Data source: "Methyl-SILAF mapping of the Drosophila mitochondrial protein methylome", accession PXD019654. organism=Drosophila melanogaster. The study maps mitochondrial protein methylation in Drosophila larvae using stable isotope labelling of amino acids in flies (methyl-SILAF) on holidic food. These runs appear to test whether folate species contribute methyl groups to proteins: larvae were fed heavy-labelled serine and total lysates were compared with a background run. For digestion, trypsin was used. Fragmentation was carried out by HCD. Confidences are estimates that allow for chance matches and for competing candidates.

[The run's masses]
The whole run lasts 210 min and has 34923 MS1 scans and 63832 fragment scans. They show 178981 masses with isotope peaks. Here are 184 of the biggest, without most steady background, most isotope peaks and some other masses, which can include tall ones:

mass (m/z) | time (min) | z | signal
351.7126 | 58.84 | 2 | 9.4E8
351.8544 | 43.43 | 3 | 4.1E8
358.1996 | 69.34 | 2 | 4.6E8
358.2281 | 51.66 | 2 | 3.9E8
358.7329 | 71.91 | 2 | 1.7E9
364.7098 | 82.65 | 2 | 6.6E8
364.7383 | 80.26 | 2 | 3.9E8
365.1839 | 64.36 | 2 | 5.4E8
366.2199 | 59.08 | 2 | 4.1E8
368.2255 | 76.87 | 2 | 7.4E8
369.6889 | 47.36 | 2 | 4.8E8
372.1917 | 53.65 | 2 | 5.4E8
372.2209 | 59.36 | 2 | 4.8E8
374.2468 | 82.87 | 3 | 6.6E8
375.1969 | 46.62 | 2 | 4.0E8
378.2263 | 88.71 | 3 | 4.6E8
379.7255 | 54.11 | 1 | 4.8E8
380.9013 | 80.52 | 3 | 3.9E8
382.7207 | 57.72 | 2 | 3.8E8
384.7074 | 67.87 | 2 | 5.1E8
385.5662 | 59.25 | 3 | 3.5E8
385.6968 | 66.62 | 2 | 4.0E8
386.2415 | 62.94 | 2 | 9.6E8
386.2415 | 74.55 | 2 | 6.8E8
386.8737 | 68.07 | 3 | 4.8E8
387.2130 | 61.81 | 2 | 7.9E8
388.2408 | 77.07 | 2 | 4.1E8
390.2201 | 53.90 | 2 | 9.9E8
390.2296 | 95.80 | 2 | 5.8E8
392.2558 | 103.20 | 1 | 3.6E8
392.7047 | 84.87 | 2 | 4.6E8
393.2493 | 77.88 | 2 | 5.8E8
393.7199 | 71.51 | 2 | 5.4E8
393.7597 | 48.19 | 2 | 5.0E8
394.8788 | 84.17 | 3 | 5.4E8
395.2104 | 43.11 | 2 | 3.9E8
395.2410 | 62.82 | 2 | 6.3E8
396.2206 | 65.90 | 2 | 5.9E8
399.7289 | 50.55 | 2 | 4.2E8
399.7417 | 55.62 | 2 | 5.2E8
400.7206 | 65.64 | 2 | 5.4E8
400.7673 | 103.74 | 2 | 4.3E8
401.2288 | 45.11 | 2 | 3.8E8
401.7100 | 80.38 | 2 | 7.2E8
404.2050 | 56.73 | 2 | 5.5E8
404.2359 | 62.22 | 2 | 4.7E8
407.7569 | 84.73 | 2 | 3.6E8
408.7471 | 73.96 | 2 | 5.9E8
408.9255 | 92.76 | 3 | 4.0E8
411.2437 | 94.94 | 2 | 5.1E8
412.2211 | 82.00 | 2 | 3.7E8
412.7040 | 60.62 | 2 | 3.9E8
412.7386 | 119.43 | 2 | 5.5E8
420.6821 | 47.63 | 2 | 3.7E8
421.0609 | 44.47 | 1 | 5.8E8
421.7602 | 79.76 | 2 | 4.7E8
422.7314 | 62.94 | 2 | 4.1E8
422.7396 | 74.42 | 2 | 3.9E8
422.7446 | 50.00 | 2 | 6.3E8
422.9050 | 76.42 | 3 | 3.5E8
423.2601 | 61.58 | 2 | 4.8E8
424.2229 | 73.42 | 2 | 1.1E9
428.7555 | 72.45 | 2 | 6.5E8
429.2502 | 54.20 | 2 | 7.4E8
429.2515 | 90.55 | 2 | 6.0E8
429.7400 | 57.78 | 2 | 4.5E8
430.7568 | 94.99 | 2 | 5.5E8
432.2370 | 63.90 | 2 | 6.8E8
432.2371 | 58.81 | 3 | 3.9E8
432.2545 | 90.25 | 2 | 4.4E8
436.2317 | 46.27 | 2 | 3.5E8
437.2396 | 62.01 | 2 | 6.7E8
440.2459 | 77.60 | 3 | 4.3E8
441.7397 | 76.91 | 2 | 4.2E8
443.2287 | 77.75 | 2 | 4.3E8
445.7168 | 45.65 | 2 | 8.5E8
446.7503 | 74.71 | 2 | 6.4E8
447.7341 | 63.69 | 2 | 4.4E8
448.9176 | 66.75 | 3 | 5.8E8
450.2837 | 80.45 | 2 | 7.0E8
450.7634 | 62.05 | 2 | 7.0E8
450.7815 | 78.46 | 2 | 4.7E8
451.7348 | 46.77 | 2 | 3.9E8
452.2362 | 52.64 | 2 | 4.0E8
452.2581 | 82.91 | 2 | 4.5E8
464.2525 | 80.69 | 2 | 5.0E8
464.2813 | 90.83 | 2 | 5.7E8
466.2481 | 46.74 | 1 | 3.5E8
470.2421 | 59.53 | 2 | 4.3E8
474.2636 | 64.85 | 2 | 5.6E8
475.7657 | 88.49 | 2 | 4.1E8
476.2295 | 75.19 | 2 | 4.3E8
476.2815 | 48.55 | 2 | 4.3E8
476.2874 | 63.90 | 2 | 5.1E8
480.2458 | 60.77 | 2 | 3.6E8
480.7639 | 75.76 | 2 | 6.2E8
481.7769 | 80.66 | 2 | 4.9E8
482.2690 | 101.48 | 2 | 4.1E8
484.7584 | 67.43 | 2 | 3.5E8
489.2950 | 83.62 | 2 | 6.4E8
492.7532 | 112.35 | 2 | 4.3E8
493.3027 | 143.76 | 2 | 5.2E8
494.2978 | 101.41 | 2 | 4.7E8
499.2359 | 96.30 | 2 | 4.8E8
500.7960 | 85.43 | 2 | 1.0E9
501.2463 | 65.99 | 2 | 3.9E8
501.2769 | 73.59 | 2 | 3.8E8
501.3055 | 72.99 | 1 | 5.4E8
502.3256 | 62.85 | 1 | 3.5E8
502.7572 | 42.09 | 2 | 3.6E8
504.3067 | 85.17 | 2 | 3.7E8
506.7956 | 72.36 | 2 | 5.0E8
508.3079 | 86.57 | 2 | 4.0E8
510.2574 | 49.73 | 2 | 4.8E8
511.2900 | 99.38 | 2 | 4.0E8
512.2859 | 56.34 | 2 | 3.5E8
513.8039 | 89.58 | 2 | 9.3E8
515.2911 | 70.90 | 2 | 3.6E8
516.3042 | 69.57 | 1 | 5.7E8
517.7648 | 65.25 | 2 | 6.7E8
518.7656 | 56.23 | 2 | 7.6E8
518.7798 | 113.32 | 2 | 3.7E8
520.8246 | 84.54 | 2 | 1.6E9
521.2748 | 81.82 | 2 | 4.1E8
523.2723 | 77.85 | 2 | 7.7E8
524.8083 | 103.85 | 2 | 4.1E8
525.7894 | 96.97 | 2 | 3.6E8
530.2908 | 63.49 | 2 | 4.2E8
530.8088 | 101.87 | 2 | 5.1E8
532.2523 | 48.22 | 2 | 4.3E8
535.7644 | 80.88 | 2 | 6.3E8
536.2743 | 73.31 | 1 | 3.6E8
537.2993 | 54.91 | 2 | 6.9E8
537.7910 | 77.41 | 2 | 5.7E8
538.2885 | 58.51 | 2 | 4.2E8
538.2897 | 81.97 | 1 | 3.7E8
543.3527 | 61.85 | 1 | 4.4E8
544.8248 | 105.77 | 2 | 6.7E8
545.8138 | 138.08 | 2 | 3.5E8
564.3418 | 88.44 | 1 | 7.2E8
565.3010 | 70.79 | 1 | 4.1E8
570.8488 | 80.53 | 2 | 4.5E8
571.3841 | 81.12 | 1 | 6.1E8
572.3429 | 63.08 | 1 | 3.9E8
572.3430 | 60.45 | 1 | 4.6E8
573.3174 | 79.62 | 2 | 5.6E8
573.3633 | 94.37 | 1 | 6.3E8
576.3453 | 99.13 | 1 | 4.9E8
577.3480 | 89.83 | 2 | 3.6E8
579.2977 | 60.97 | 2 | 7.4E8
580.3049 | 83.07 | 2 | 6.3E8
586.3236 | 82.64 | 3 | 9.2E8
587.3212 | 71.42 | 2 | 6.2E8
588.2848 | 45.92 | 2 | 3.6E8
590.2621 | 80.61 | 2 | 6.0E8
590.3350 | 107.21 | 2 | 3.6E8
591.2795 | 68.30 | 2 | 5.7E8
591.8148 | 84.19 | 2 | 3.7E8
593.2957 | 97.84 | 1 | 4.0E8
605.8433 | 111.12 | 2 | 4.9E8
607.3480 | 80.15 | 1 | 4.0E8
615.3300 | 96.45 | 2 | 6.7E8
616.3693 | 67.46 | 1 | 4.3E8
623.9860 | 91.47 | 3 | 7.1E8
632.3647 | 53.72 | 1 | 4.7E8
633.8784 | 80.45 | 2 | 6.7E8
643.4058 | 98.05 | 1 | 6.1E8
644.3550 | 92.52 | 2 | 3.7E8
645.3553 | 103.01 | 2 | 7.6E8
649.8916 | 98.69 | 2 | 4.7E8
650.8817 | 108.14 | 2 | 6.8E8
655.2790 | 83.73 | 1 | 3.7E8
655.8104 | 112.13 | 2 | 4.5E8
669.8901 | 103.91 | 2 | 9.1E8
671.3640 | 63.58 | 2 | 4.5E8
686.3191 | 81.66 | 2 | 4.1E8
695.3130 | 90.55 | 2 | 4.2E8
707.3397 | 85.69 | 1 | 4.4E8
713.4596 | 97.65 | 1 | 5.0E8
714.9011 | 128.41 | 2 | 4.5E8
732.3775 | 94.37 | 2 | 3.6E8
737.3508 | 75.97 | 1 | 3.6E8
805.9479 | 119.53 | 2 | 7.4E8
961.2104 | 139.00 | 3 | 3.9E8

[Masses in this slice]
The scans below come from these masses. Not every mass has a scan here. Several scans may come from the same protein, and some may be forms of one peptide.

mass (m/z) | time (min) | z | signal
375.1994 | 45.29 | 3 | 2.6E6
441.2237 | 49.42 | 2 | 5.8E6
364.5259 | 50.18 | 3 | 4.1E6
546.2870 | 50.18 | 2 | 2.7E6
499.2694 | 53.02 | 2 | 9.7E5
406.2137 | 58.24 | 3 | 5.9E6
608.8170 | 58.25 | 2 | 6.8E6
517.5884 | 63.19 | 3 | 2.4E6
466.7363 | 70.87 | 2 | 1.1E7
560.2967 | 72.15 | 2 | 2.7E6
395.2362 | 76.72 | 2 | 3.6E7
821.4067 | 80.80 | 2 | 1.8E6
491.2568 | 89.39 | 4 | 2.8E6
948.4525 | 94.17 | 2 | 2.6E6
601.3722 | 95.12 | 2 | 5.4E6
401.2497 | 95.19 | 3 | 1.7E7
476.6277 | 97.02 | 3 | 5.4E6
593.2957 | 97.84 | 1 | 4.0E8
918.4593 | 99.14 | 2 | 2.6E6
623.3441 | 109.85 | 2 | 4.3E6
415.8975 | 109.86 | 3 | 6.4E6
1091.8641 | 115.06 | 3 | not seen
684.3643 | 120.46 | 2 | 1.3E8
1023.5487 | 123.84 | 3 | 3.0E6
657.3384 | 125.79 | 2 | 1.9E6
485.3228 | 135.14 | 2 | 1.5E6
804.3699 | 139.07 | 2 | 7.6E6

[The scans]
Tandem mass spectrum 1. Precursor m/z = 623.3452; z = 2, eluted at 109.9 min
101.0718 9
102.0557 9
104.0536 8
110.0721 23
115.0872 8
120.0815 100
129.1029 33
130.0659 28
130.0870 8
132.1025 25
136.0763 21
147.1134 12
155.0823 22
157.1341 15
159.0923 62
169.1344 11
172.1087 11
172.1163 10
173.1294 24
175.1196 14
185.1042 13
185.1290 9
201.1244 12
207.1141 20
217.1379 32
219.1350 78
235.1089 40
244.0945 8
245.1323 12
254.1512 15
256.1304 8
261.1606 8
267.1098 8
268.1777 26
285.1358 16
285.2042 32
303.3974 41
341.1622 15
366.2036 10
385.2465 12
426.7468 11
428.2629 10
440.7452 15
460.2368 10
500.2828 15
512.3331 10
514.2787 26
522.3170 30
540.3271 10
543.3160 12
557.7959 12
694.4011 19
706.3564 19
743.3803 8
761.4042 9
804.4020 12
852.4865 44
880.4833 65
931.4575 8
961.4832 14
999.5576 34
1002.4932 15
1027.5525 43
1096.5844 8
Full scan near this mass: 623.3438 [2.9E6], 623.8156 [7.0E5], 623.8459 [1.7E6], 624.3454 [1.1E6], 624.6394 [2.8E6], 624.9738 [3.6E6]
Top hit: KRPGTPGWFSI
P(correct): 99%
Alternative assignments: n/a
Peak annotations: y1 at 132.1025, y2 at 219.1350, y3 at 366.2036, y6 at 706.3564, y9 at 961.4832, b2 at 285.2042, b5 at 540.3271, b7 at 694.4011, b8 at 880.4833, b8++ at 440.7452, b9 at 1027.5525, b9++ at 514.2787, b10++ at 557.7959, y2-H2O at 201.1244, b2-NH3 at 268.1777, b5-H2O at 522.3170, a5 at 512.3331, a8 at 852.4865, a9 at 999.5576, int(PG) at 155.0823, int(FS-CO) at 207.1141, int(FS) at 235.1089, int(PGT) at 256.1304, int(PGW) at 341.1622, F immonium at 120.0815, W immonium at 159.0923

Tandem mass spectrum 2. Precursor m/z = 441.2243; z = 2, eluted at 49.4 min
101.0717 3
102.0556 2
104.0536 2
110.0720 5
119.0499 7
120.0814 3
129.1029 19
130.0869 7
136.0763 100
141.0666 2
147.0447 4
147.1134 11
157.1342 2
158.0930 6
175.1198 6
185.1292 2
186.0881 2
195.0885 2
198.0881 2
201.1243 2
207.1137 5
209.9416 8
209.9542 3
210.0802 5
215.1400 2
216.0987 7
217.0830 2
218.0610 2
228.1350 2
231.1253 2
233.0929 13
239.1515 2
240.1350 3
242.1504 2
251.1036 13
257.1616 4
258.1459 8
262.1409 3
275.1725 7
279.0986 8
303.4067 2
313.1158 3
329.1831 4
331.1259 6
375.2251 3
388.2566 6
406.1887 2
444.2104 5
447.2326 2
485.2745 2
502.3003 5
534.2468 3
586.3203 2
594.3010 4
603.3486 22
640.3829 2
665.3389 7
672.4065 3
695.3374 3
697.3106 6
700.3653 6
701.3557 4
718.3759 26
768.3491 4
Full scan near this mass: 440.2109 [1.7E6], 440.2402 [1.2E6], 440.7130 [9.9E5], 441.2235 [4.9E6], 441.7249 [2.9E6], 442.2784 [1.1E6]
Top hit: YDTNLQK
P(correct): 99%
Alternative assignments: n/a
Peak annotations: y1 at 147.1134, y2 at 275.1725, y3 at 388.2566, y4 at 502.3003, y5 at 603.3486, y6 at 718.3759, b2 at 279.0986, y1-H2O at 129.1029, y1-NH3 at 130.0869, y2-H2O at 257.1616, y2-NH3 at 258.1459, y4-NH3 at 485.2745, y5-NH3 at 586.3203, y6-H2O at 700.3653, y6-NH3 at 701.3557, a2 at 251.1036, int(TN-H2O) at 198.0881, int(TN) at 216.0987, int(DT) at 217.0830, int(NL) at 228.1350, int(LQ) at 242.1504, int(DTN-H2O) at 313.1158, int(TNL) at 329.1831, int(DTN) at 331.1259, int(DTNL) at 444.2104, Q immonium at 101.0717, Y immonium at 136.0763

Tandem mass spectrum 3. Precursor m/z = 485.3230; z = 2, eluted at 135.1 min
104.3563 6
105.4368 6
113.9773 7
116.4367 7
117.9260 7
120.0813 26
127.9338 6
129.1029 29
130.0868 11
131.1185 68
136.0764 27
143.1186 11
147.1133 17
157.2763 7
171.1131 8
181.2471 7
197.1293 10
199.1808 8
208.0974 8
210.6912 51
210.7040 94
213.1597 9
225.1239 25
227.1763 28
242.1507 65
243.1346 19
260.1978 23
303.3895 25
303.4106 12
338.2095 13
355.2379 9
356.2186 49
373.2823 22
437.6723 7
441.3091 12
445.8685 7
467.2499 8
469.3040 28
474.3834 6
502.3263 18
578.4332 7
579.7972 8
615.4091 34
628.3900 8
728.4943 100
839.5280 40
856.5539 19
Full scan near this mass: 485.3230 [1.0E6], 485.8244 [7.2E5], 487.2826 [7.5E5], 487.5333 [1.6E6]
Top hit: LQLLELLK
P(correct): 99%
Alternative assignments: n/a
Peak annotations: y1 at 147.1133, y2 at 260.1978, y3 at 373.2823, y4 at 502.3263, y5 at 615.4091, y6 at 728.4943, y7 at 856.5539, b2 at 242.1507, b3 at 355.2379, y1-H2O at 129.1029, y1-NH3 at 130.0868, y7-NH3 at 839.5280, b2-NH3 at 225.1239, b3-NH3 at 338.2095, int(LLE) at 356.2186, int(LLEL) at 469.3040

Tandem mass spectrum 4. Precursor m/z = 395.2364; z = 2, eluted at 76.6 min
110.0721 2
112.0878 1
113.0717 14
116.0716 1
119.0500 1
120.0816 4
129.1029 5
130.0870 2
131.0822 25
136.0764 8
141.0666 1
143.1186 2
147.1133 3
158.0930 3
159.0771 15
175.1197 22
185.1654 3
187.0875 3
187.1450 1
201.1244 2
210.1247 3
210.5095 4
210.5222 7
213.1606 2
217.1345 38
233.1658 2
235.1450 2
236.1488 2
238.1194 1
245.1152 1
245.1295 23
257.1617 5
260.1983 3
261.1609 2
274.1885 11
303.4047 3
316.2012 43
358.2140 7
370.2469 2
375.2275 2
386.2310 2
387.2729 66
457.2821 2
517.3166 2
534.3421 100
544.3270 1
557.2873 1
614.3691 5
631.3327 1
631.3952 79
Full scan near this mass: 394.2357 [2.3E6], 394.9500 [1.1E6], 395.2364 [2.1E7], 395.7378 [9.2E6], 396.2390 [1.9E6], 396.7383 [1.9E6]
Top hit: GTPFIVR
P(correct): 95%
Alternative assignments: n/a
Peak annotations: y1 at 175.1197, y2 at 274.1885, y3 at 387.2729, y4 at 534.3421, y5 at 631.3952, y5++ at 316.2012, b2 at 159.0771, y1-NH3 at 158.0930, y2-NH3 at 257.1617, y3-NH3 at 370.2469, y4-NH3 at 517.3166, y5-NH3 at 614.3691, y6-NH3++ at 358.2140, b2-H2O at 141.0666, b3-H2O at 238.1194, a2 at 131.0822, p-H2O++ at 386.2310, int(IV-CO) at 185.1654, int(IV) at 213.1606, int(PF-CO) at 217.1345, int(FI-CO) at 233.1658, int(PF) at 245.1295, int(FI) at 261.1609, int(PFIV) at 457.2821, R-NH3 immonium at 112.0878, F immonium at 120.0816

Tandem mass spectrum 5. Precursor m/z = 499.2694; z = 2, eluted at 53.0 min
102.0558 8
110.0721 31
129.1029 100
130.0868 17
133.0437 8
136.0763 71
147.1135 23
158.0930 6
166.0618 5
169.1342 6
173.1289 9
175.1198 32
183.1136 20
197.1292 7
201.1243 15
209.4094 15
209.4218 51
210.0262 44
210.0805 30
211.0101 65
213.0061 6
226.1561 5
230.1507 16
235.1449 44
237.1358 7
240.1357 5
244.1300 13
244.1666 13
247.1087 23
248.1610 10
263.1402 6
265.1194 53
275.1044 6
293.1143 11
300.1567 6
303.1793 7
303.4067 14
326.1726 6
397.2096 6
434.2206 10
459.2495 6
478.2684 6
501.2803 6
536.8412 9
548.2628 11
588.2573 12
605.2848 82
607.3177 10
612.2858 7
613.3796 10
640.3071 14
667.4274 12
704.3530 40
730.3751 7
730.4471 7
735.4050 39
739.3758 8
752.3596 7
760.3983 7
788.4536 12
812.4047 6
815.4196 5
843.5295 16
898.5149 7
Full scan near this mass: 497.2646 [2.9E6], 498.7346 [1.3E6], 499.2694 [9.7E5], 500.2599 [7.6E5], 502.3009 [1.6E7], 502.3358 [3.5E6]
Top hit: YVKEFSPK
P(correct): 70%
Alternative assignments: n/a
Peak annotations: y1 at 147.1135, y2 at 244.1666, y4 at 478.2684, y5 at 607.3177, y6 at 735.4050, b2 at 263.1402, y1-H2O at 129.1029, y1-NH3 at 130.0868, y2-H2O at 226.1561, a2 at 235.1449, E immonium at 102.0558, Y immonium at 136.0763

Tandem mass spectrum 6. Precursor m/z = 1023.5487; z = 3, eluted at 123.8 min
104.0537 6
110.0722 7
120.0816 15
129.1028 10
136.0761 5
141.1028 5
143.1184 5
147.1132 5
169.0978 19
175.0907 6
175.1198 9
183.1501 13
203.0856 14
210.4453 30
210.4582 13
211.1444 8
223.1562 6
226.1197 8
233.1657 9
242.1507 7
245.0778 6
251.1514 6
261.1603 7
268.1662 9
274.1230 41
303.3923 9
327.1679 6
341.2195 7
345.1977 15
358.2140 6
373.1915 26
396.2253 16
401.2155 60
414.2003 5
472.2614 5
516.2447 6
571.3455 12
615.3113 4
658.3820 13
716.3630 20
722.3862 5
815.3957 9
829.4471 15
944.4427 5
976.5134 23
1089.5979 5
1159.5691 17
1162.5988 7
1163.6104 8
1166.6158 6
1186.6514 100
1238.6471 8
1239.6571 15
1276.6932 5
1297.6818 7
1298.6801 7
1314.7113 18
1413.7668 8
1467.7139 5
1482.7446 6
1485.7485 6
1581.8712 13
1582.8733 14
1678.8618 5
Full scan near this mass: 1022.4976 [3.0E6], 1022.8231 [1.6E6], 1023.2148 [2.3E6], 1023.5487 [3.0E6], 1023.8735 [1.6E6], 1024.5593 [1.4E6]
Top hit: MAAVVDEVEKSPQTPAVQPIFITVDPER isolated at M+2
P(correct): 90%
Alternative assignments: n/a
Peak annotations: y1 at 175.1198, y3 at 401.2155, y4 at 516.2447, y5 at 615.3113, y6 at 716.3630, y7 at 829.4471, y8 at 976.5134, y9 at 1089.5979, y10 at 1186.6514, y11 at 1314.7113, y12 at 1413.7668, y14 at 1581.8712, b2 at 203.0856, b3 at 274.1230, b4 at 373.1915, b5 at 472.2614, b8 at 815.3957, b9 at 944.4427, b11 at 1159.5691, y11-NH3 at 1297.6818, b14-H2O at 1467.7139, a2 at 175.0907, a4 at 345.1977, int(PA-CO) at 141.1028, int(PA) at 169.0978, int(PI-CO) at 183.1501, int(PI) at 211.1444, int(PQ) at 226.1197, int(IF-CO) at 233.1657, int(AAV) at 242.1507, int(DE) at 245.0778, int(IF) at 261.1603, int(PAV) at 268.1662, int(PQT) at 327.1679, int(AAVV) at 341.2195, int(PIF) at 358.2140, int(PAVQ) at 396.2253, int(SPQT) at 414.2003, M immonium at 104.0537, F immonium at 120.0816, y11-NH3 iso1 at 1298.6801, y14 iso1 at 1582.8733

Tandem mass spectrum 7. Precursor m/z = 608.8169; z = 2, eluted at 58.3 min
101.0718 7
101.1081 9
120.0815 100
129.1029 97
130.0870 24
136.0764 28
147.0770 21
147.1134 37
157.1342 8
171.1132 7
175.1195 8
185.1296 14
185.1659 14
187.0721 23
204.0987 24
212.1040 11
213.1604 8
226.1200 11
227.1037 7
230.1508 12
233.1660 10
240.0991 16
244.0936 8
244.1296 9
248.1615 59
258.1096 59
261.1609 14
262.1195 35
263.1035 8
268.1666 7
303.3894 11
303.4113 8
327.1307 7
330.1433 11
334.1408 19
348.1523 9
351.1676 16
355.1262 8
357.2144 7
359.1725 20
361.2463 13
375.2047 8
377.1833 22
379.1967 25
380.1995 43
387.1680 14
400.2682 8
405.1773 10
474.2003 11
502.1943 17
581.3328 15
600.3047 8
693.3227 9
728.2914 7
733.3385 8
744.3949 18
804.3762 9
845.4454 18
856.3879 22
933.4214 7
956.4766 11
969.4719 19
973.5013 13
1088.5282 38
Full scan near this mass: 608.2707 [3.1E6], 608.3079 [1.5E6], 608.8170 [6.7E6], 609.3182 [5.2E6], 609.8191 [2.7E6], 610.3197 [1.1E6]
Top hit: KDQTYGYITK
P(correct): 99%
Alternative assignments: n/a
Peak annotations: y1 at 147.1134, y2 at 248.1615, y3 at 361.2463, y5 at 581.3328, y6 at 744.3949, y7 at 845.4454, y8 at 973.5013, y9 at 1088.5282, b2 at 244.1296, b6 at 693.3227, b7 at 856.3879, b8 at 969.4719, y1-H2O at 129.1029, y1-NH3 at 130.0870, y2-H2O at 230.1508, y8-NH3 at 956.4766, b2-H2O at 226.1200, b2-NH3 at 227.1037, a1 at 101.1081, p-NH3++ at 600.3047, Q immonium at 101.0718, Y immonium at 136.0764

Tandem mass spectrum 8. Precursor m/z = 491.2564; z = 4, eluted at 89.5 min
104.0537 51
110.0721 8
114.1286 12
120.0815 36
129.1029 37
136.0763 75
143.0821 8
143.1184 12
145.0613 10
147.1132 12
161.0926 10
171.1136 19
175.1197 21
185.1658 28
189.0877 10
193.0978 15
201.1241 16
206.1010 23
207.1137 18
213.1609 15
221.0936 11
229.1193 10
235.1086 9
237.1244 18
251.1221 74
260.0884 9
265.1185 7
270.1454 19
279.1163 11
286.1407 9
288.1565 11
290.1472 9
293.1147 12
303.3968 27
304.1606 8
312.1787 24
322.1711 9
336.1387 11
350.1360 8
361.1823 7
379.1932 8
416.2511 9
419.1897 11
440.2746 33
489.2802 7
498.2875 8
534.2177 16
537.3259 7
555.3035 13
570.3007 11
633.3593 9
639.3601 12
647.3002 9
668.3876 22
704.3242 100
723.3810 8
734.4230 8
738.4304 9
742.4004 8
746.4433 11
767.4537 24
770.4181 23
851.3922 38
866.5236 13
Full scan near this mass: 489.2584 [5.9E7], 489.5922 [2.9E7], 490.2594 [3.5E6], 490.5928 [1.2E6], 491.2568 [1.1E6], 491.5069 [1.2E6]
Top hit: TSVLSGDSGYEVVLDHRK
P(correct): 99%
Alternative assignments: n/a
Peak annotations: y1 at 147.1132, y3 at 440.2746, y4 at 555.3035, y5 at 668.3876, y6 at 767.4537, y7 at 866.5236, y8++ at 498.2875, b2 at 189.0877, b3 at 288.1565, y1-H2O at 129.1029, y8-H2O++ at 489.2802, b3-H2O at 270.1454, a2 at 161.0926, int(SGD) at 260.0884, int(GYE) at 350.1360, H immonium at 110.0721, Y immonium at 136.0763

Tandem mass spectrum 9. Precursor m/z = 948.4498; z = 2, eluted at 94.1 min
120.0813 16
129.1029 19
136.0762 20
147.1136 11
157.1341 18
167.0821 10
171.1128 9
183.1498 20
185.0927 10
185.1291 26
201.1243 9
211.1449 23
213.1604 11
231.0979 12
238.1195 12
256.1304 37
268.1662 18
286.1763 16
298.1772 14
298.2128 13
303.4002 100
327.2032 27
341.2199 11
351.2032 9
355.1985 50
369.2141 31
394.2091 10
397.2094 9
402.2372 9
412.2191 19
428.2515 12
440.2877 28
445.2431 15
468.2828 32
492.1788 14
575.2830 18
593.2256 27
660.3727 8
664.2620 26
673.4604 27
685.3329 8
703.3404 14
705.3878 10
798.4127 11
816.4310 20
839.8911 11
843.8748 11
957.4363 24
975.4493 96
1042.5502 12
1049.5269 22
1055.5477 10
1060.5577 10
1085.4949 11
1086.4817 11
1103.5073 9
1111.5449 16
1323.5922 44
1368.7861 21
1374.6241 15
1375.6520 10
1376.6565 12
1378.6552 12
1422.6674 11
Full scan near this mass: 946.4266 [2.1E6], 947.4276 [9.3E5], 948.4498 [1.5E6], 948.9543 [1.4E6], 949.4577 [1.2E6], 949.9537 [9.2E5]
Top hit: unassigned

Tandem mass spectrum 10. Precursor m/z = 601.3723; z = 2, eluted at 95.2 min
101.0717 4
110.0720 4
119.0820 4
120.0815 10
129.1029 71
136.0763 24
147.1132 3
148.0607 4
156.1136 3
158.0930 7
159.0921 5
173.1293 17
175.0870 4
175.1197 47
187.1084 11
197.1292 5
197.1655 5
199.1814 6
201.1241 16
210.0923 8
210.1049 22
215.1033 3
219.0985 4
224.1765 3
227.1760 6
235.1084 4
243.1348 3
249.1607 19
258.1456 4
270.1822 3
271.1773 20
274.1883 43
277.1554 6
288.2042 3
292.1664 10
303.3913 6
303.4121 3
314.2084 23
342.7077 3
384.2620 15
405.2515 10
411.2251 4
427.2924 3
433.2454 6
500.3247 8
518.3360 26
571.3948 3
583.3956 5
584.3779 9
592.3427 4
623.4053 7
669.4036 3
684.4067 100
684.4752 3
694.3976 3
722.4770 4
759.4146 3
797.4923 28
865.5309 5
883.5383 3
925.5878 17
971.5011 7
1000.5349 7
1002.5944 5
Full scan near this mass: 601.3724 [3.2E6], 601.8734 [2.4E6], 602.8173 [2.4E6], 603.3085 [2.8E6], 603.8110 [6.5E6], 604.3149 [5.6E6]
Top hit: IYKLPVVDVR
P(correct): 99%
Alternative assignments: n/a
Peak annotations: y1 at 175.1197, y2 at 274.1883, y6 at 684.4067, y6++ at 342.7077, y7 at 797.4923, y8 at 925.5878, b2 at 277.1554, b3 at 405.2515, b4 at 518.3360, y1-NH3 at 158.0930, b4-H2O at 500.3247, a2 at 249.1607, int(VD-CO) at 187.1084, int(PV) at 197.1292, int(VD) at 215.1033, int(YK) at 292.1664, int(PVVD) at 411.2251, Y immonium at 136.0763

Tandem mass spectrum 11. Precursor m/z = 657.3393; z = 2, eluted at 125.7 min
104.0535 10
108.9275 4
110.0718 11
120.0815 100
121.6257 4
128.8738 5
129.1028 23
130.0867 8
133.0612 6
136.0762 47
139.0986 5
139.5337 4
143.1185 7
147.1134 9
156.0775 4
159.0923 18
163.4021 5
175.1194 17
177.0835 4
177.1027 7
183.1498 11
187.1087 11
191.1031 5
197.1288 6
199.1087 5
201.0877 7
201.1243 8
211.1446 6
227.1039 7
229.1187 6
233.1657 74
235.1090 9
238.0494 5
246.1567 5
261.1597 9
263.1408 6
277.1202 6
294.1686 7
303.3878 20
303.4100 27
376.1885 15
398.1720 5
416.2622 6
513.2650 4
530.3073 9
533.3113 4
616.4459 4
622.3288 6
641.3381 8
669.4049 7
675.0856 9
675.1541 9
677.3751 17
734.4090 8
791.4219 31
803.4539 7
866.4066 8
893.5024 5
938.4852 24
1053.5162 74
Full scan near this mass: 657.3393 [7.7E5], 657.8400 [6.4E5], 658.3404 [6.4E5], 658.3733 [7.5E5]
Top hit: FIDFNFNGIAR
P(correct): 99%
Alternative assignments: n/a
Peak annotations: y1 at 175.1194, y2 at 246.1567, y4 at 416.2622, y5 at 530.3073, y6 at 677.3751, y7 at 791.4219, y8 at 938.4852, y9 at 1053.5162, b2 at 261.1597, b3 at 376.1885, a2 at 233.1657, int(ID-CO) at 201.1243, int(ID) at 229.1187, F immonium at 120.0815

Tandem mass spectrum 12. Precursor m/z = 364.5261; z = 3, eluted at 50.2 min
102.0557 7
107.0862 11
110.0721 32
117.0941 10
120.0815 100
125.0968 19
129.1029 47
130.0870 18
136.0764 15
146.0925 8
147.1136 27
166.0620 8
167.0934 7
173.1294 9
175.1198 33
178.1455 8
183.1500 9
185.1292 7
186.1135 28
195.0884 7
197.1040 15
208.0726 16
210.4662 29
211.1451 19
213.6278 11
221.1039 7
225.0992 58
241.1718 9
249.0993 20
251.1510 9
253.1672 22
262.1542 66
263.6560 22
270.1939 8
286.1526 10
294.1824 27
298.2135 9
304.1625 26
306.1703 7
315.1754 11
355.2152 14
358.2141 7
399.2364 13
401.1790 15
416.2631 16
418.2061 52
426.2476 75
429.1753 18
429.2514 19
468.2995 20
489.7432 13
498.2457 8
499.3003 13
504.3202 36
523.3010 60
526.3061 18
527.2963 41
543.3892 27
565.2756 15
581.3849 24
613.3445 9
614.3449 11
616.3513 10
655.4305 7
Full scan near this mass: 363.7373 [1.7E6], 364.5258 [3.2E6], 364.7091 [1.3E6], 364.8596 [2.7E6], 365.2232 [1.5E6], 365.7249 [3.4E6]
Top hit: IREQFNER
P(correct): 99%
Alternative assignments: n/a
Peak annotations: y1 at 175.1198, y2 at 304.1625, y3 at 418.2061, y4 at 565.2756, y7++ at 489.7432, b2 at 270.1939, b3 at 399.2364, b4 at 527.2963, y2-H2O at 286.1526, y3-NH3 at 401.1790, b2-NH3 at 253.1672, a4 at 499.3003, E immonium at 102.0557, F immonium at 120.0815

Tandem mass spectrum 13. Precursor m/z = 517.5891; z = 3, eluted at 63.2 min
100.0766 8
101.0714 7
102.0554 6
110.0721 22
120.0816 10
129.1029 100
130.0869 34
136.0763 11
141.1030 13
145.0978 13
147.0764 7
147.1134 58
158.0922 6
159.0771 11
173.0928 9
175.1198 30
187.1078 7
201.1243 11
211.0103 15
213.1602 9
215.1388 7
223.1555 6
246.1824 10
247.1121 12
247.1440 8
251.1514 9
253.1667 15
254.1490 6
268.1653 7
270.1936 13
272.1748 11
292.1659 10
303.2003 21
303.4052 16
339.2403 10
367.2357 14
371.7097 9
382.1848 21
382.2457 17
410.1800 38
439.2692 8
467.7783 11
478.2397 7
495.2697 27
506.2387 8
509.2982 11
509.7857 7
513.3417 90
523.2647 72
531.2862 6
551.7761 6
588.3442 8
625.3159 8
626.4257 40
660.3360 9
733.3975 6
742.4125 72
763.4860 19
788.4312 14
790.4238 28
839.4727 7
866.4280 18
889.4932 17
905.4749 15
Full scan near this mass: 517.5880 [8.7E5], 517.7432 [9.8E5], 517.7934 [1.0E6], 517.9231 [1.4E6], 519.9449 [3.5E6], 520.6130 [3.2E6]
Top hit: ATEFDAQKENIER
P(correct): 90%
Alternative assignments: n/a
Peak annotations: y1 at 175.1198, y4 at 531.2862, y5 at 660.3360, y6 at 788.4312, y9++ at 551.7761, y10++ at 625.3159, b2 at 173.0928, y1-NH3 at 158.0922, a2 at 145.0978, Q immonium at 101.0714, E immonium at 102.0554, F immonium at 120.0816

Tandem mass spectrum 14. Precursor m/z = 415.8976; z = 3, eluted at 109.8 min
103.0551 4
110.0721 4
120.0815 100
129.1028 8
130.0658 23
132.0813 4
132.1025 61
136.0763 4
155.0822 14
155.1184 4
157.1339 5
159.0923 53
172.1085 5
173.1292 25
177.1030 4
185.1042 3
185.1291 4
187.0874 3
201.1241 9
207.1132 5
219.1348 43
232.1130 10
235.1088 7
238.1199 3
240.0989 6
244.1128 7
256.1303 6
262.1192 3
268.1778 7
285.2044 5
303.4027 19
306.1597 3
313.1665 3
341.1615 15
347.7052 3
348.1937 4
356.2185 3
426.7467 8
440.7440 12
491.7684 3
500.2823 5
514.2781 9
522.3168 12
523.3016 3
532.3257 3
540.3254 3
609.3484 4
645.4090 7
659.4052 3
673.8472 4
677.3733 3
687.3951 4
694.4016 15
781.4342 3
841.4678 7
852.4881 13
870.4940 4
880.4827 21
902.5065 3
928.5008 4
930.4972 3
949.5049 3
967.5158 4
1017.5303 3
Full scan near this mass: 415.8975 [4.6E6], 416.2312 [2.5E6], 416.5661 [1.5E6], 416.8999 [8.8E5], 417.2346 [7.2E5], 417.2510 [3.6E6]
The same neutral mass as scan 1, in a different charge state and at about the same time. The peaks in common include that scan's b2, b5, b7, b8, b8++, b9++, y1 and y2.
Top hit: KRPGTPGWFSI
P(correct): 99%
Alternative assignments: n/a
Peak annotations: y1 at 132.1025, y2 at 219.1348, b2 at 285.2044, b5 at 540.3254, b7 at 694.4016, b7++ at 347.7052, b8 at 880.4827, b8++ at 440.7440, b9++ at 514.2781, y2-H2O at 201.1241, y3-H2O at 348.1937, b2-NH3 at 268.1778, b5-H2O at 522.3168, b5-NH3 at 523.3016, b7-NH3 at 677.3733, a8 at 852.4881, int(PG) at 155.0822, int(FS-CO) at 207.1132, int(FS) at 235.1088, int(PGT-H2O) at 238.1199, int(PGT) at 256.1303, int(PGW) at 341.1615, F immonium at 120.0815, W immonium at 159.0923

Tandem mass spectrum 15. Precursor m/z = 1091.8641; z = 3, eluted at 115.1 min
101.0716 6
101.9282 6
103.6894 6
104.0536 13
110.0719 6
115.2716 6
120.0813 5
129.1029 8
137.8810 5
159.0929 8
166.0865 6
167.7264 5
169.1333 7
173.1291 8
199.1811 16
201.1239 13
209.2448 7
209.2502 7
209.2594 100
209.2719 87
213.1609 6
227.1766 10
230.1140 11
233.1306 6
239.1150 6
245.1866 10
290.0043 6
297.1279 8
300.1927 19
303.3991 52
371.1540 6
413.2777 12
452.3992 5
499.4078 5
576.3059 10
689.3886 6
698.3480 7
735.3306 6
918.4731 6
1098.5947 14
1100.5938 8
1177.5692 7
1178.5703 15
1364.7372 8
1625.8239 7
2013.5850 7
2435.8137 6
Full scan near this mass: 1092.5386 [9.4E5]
Top hit: unknown

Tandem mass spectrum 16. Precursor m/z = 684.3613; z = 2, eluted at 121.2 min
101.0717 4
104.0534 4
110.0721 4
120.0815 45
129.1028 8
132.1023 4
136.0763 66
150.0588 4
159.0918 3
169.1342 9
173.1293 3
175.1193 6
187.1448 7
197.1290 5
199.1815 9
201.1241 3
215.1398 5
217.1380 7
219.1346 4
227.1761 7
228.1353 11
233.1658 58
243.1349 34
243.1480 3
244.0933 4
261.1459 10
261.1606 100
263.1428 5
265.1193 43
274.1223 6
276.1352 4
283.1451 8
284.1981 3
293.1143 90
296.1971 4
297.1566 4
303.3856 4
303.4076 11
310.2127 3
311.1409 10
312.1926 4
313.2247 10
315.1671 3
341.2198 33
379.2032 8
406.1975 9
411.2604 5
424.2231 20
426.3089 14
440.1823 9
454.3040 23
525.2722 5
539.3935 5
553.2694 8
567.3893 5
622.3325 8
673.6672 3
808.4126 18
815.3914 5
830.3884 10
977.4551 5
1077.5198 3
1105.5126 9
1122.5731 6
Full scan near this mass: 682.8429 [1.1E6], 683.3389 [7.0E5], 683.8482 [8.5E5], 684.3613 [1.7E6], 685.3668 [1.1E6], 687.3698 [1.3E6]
Top hit: no reliable match

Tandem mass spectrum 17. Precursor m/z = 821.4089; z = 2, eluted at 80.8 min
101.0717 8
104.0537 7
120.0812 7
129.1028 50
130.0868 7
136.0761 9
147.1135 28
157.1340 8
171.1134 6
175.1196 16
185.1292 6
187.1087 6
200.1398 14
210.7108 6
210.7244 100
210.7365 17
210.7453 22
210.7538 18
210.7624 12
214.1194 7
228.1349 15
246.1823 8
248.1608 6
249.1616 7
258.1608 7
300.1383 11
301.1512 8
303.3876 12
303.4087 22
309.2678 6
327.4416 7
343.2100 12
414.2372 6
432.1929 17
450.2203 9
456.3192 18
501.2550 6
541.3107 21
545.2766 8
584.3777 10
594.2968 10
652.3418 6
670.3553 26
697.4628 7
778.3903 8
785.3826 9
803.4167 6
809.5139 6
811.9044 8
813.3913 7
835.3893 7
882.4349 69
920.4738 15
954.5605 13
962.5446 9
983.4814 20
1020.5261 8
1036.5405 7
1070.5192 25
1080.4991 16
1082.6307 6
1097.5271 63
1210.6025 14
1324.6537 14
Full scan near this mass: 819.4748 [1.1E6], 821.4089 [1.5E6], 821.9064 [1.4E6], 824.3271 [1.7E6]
Top hit: MSVNINTPDEPTPAR
P(correct): 90%
Alternative assignments: n/a
Peak annotations: y1 at 175.1196, y3 at 343.2100, y5 at 541.3107, y6 at 670.3553, y7 at 785.3826, y8 at 882.4349, y9 at 983.4814, y10 at 1097.5271, y11 at 1210.6025, y12 at 1324.6537, b4 at 432.1929, b5 at 545.2766, y6-H2O at 652.3418, y10-NH3 at 1080.4991, b3-H2O at 300.1383, int(SVN) at 301.1512, int(SVNI) at 414.2372, M immonium at 104.0537

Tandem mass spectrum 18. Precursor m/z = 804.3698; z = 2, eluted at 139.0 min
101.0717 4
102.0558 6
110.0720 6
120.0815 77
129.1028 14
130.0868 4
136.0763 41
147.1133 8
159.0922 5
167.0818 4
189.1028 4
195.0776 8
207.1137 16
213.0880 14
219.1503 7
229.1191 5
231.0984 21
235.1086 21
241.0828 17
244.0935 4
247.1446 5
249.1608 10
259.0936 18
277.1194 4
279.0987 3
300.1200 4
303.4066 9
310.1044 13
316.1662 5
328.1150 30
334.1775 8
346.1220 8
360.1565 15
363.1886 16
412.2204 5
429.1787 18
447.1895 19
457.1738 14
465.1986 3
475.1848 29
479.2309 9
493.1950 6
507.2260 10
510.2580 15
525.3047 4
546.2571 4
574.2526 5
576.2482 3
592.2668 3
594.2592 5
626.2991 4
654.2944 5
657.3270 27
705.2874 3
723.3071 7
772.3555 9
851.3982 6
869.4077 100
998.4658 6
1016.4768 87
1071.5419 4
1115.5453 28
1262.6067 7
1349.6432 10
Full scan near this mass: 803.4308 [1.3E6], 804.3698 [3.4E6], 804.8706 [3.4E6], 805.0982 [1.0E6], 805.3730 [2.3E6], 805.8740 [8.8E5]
Top hit: EESFVFPDFFSEK
P(correct): 99%
Alternative assignments: n/a
Peak annotations: y1 at 147.1133, y3 at 363.1886, y4 at 510.2580, y5 at 657.3270, y6 at 772.3555, y7 at 869.4077, y8 at 1016.4768, y9 at 1115.5453, y10 at 1262.6067, y11 at 1349.6432, b2 at 259.0936, b3 at 346.1220, b4 at 493.1950, b5 at 592.2668, y1-H2O at 129.1028, y1-NH3 at 130.0868, y7-H2O at 851.3982, y8-H2O at 998.4658, b2-H2O at 241.0828, b3-H2O at 328.1150, b4-H2O at 475.1848, b5-H2O at 574.2526, a1 at 102.0558, a2 at 231.0984, a4 at 465.1986, int(SF-CO) at 207.1137, int(PD) at 213.0880, int(FV-CO) at 219.1503, int(SF) at 235.1086, int(FV) at 247.1446, int(SFV-H2O) at 316.1662, int(SFV) at 334.1775, int(FPD) at 360.1565, int(FPDF) at 507.2260, int(PDFFS) at 594.2592, F immonium at 120.0815

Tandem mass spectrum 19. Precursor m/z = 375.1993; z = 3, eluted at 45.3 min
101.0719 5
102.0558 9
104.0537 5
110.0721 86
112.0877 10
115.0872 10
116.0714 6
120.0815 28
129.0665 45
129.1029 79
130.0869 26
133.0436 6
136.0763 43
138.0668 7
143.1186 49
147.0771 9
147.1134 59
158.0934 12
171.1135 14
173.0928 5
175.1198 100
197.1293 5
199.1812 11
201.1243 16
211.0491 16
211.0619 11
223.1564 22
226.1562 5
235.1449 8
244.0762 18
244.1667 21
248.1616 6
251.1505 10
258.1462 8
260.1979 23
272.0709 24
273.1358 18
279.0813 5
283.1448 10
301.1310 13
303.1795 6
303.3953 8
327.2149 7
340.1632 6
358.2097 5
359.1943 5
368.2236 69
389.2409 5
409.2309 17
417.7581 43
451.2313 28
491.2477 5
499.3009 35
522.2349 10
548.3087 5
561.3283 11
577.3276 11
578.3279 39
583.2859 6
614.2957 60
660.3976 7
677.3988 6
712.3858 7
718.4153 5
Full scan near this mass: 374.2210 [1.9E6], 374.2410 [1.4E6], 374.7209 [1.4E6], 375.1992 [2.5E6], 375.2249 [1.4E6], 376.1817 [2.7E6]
Top hit: EC(+57.02)VGLRPHR
P(correct): 98%
Alternative assignments: n/a
Peak annotations: y1 at 175.1198, y3 at 409.2309, y6++ at 368.2236, y7++ at 417.7581, y1-NH3 at 158.0934, y4-NH3 at 548.3087, y6-NH3 at 718.4153, b2-H2O at 272.0709, a1 at 102.0558, int(GLR) at 327.2149, H immonium at 110.0721, R-NH3 immonium at 112.0877, C(cam) immonium at 133.0436

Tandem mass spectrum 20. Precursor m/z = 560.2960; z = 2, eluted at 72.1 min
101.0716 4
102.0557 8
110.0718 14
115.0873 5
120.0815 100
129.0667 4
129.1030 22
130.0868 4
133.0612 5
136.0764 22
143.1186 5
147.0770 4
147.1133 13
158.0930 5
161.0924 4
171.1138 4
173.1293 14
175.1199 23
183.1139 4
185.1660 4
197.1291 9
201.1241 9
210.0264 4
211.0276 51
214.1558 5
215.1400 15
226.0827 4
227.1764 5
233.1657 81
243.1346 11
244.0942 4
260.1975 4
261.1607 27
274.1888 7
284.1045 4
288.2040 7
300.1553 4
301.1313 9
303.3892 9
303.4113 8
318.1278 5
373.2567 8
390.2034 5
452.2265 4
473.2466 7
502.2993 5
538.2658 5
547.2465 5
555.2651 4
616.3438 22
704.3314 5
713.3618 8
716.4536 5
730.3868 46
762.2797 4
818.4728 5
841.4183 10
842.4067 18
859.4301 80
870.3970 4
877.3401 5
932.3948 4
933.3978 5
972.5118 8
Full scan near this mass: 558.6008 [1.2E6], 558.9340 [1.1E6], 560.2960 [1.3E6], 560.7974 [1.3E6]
Top hit: FLENGGEVVR
P(correct): 99%
Alternative assignments: n/a
Peak annotations: y1 at 175.1199, y2 at 274.1888, y3 at 373.2567, y4 at 502.2993, y6 at 616.3438, y7 at 730.3868, y8 at 859.4301, y9 at 972.5118, b2 at 261.1607, b3 at 390.2034, y1-NH3 at 158.0930, y7-NH3 at 713.3618, y8-H2O at 841.4183, y8-NH3 at 842.4067, a2 at 233.1657, int(LE-CO) at 215.1400, int(EN-H2O) at 226.0827, int(LE) at 243.1346, int(EN) at 244.0942, E immonium at 102.0557, F immonium at 120.0815

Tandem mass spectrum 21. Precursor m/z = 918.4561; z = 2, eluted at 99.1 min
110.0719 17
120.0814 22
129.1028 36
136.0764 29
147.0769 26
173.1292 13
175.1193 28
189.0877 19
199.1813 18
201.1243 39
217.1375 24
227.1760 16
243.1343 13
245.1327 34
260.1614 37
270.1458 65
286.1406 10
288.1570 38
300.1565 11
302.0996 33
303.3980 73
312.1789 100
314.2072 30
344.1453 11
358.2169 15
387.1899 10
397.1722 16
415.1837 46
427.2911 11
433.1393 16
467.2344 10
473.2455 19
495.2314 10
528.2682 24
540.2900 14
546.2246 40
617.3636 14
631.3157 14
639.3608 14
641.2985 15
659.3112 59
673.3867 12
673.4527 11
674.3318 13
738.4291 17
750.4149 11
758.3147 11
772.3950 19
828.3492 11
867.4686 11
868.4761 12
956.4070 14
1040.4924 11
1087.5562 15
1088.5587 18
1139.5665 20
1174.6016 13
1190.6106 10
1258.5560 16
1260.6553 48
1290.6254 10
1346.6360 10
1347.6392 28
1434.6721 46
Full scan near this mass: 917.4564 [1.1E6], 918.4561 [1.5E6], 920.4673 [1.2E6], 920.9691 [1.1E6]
Top hit: TSVLSGDSGYEVVLDHR isolated at M+2
P(correct): 99%
Alternative assignments: n/a
Peak annotations: y1 at 175.1193, y2 at 312.1789, y4 at 540.2900, y5 at 639.3608, y6 at 738.4291, y7 at 867.4686, y9 at 1087.5562, y12 at 1346.6360, b2 at 189.0877, b3 at 288.1570, b3-H2O at 270.1458, a3 at 260.1614, H immonium at 110.0719, Y immonium at 136.0764, y7 iso1 at 868.4761, y9 iso1 at 1088.5587, y12 iso1 at 1347.6392

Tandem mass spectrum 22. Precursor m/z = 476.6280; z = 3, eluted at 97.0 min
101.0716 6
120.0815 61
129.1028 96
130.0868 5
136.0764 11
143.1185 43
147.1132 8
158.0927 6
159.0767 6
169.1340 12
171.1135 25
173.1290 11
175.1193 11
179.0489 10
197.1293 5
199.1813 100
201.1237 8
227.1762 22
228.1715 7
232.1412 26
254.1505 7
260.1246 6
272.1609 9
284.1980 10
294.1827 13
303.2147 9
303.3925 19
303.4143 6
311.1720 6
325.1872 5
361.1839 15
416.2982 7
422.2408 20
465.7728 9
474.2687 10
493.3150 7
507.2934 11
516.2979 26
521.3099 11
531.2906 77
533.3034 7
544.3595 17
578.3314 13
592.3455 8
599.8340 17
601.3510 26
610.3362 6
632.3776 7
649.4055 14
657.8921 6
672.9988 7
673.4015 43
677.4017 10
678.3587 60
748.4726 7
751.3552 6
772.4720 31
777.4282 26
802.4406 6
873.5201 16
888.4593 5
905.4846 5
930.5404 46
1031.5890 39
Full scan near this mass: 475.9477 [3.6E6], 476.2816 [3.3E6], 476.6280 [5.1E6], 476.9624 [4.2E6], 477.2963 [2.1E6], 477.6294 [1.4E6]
Top hit: LLGLTGTVEQIRK
P(correct): 99%
Alternative assignments: n/a
Peak annotations: y1 at 147.1132, y2 at 303.2147, y3 at 416.2982, y4 at 544.3595, y5 at 673.4015, y6 at 772.4720, y7 at 873.5201, y8 at 930.5404, y8++ at 465.7728, y9 at 1031.5890, y9++ at 516.2979, y11++ at 601.3510, y12++ at 657.8921, b2 at 227.1762, b3 at 284.1980, y1-H2O at 129.1028, y1-NH3 at 130.0868, y9-H2O++ at 507.2934, y11-H2O++ at 592.3455, b12-H2O++ at 632.3776, a2 at 199.1813, int(GLT-H2O) at 254.1505, int(TGT) at 260.1246, int(GLT) at 272.1609, Q immonium at 101.0716

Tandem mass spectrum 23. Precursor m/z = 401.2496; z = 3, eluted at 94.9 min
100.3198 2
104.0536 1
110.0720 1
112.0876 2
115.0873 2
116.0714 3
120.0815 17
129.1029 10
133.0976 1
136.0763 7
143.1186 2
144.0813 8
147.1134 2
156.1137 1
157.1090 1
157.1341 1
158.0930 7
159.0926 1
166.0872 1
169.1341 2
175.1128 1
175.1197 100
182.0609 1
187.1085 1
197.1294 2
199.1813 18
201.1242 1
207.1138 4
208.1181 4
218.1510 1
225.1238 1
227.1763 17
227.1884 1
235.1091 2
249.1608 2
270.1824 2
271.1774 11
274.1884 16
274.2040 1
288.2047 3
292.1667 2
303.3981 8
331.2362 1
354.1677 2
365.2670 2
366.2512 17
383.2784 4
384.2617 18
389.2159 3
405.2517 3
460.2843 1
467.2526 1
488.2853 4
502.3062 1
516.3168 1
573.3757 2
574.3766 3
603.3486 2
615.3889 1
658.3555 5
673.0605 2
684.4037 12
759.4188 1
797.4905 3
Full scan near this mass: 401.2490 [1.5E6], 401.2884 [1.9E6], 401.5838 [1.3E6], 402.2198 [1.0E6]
Same neutral mass as scan 10, in a different charge state and at about the same time. The peaks in common include scan 10's b3, y1, y2, y6 and y7.
Top hit: IYKLPVVDVR
P(correct): 99%
Alternative assignments: n/a
Peak annotations: y1 at 175.1197, y2 at 274.1884, y3 at 389.2159, y4 at 488.2853, y6 at 684.4037, y7 at 797.4905, b3 at 405.2517, b5 at 615.3889, y1-H2O at 157.1090, y1-NH3 at 158.0930, a2 at 249.1608, int(PV-CO) at 169.1341, int(PV) at 197.1294, int(YK) at 292.1667, int(YKLP) at 502.3062, R-NH3 immonium at 112.0876, Y immonium at 136.0763

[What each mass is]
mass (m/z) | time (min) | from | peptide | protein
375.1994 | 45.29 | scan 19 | EC(+57.02)VGLRPHR | FI02859p (B5RIJ4)
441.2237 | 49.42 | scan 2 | YDTNLQK | Lethal (2) k14505, isoform A (Q9VID7)
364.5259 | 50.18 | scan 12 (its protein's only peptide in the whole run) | IREQFNER | GEO09367p1 (Q95RA0) (rests on one peptide)
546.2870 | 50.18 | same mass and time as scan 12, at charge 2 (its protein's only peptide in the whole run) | IREQFNER | GEO09367p1 (Q95RA0) (rests on one peptide)
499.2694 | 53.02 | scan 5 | YVKEFSPK (uncertain) | Scox, if the peptide is right
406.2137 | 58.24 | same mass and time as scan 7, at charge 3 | KDQTYGYITK | mRpL23
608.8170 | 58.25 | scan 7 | KDQTYGYITK | mRpL23
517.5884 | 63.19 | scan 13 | ATEFDAQKENIER | Lethal (2) k14505, isoform A (Q9VID7)
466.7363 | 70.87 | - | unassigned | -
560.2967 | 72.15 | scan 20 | FLENGGEVVR | FI02859p (B5RIJ4)
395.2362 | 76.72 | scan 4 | GTPFIVR | Lethal (2) k14505, isoform A (Q9VID7)
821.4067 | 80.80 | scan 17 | MSVNINTPDEPTPAR | Hexo1
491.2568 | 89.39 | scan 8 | TSVLSGDSGYEVVLDHRK | Lethal (2) k14505, isoform A (Q9VID7)
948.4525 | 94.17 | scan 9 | unassigned | -
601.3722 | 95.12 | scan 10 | IYKLPVVDVR | mRpL23
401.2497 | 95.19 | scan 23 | IYKLPVVDVR | mRpL23
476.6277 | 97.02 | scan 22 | LLGLTGTVEQIRK | Scox
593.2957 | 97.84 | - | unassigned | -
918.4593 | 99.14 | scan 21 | TSVLSGDSGYEVVLDHR isolated at M+2 | Lethal (2) k14505, isoform A (Q9VID7)
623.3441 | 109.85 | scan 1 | KRPGTPGWFSI | mRpL23
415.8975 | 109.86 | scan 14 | KRPGTPGWFSI | mRpL23
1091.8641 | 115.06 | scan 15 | unassigned | -
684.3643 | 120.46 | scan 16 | unassigned | -
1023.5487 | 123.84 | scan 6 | MAAVVDEVEKSPQTPAVQPIFITVDPER isolated at M+2 | Scox
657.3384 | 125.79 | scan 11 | FIDFNFNGIAR | Hexo1
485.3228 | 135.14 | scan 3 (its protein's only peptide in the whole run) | LQLLELLK | Hml (rests on one peptide)
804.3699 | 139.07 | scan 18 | EESFVFPDFFSEK | mRpL23

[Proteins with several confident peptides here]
- Scans 1, 7, 10, 14, 18 and 23: 4 peptides of Large ribosomal subunit protein uL23m (mRpL23, Q9W021). These scans cover residues 59-68, 78-87, 101-113 and 140-150 of its 150 residues.
- Scans 2, 4, 8, 13 and 21: 5 peptides of Lethal (2) k14505, isoform A (l(2)k14505, Q9VID7). These scans cover residues 44-61, 67-73, 82-94 and 160-166 of its 279 residues.
- Scans 6 and 22: 2 peptides of AT19154p (Scox, Q9VMX4). These scans cover residues 124-151 and 168-180 of its 251 residues. Scan 5 may belong here too.
- Scans 11 and 17: 2 peptides of beta-N-acetylhexosaminidase (Hexo1, Q0E8H9). These scans cover residues 90-100 and 133-147 of its 622 residues.
- Scans 19 and 20: 2 peptides of FI02859p (CG12338-RA, B5RIJ4). These scans cover residues 171-180 and 289-297 of its 352 residues.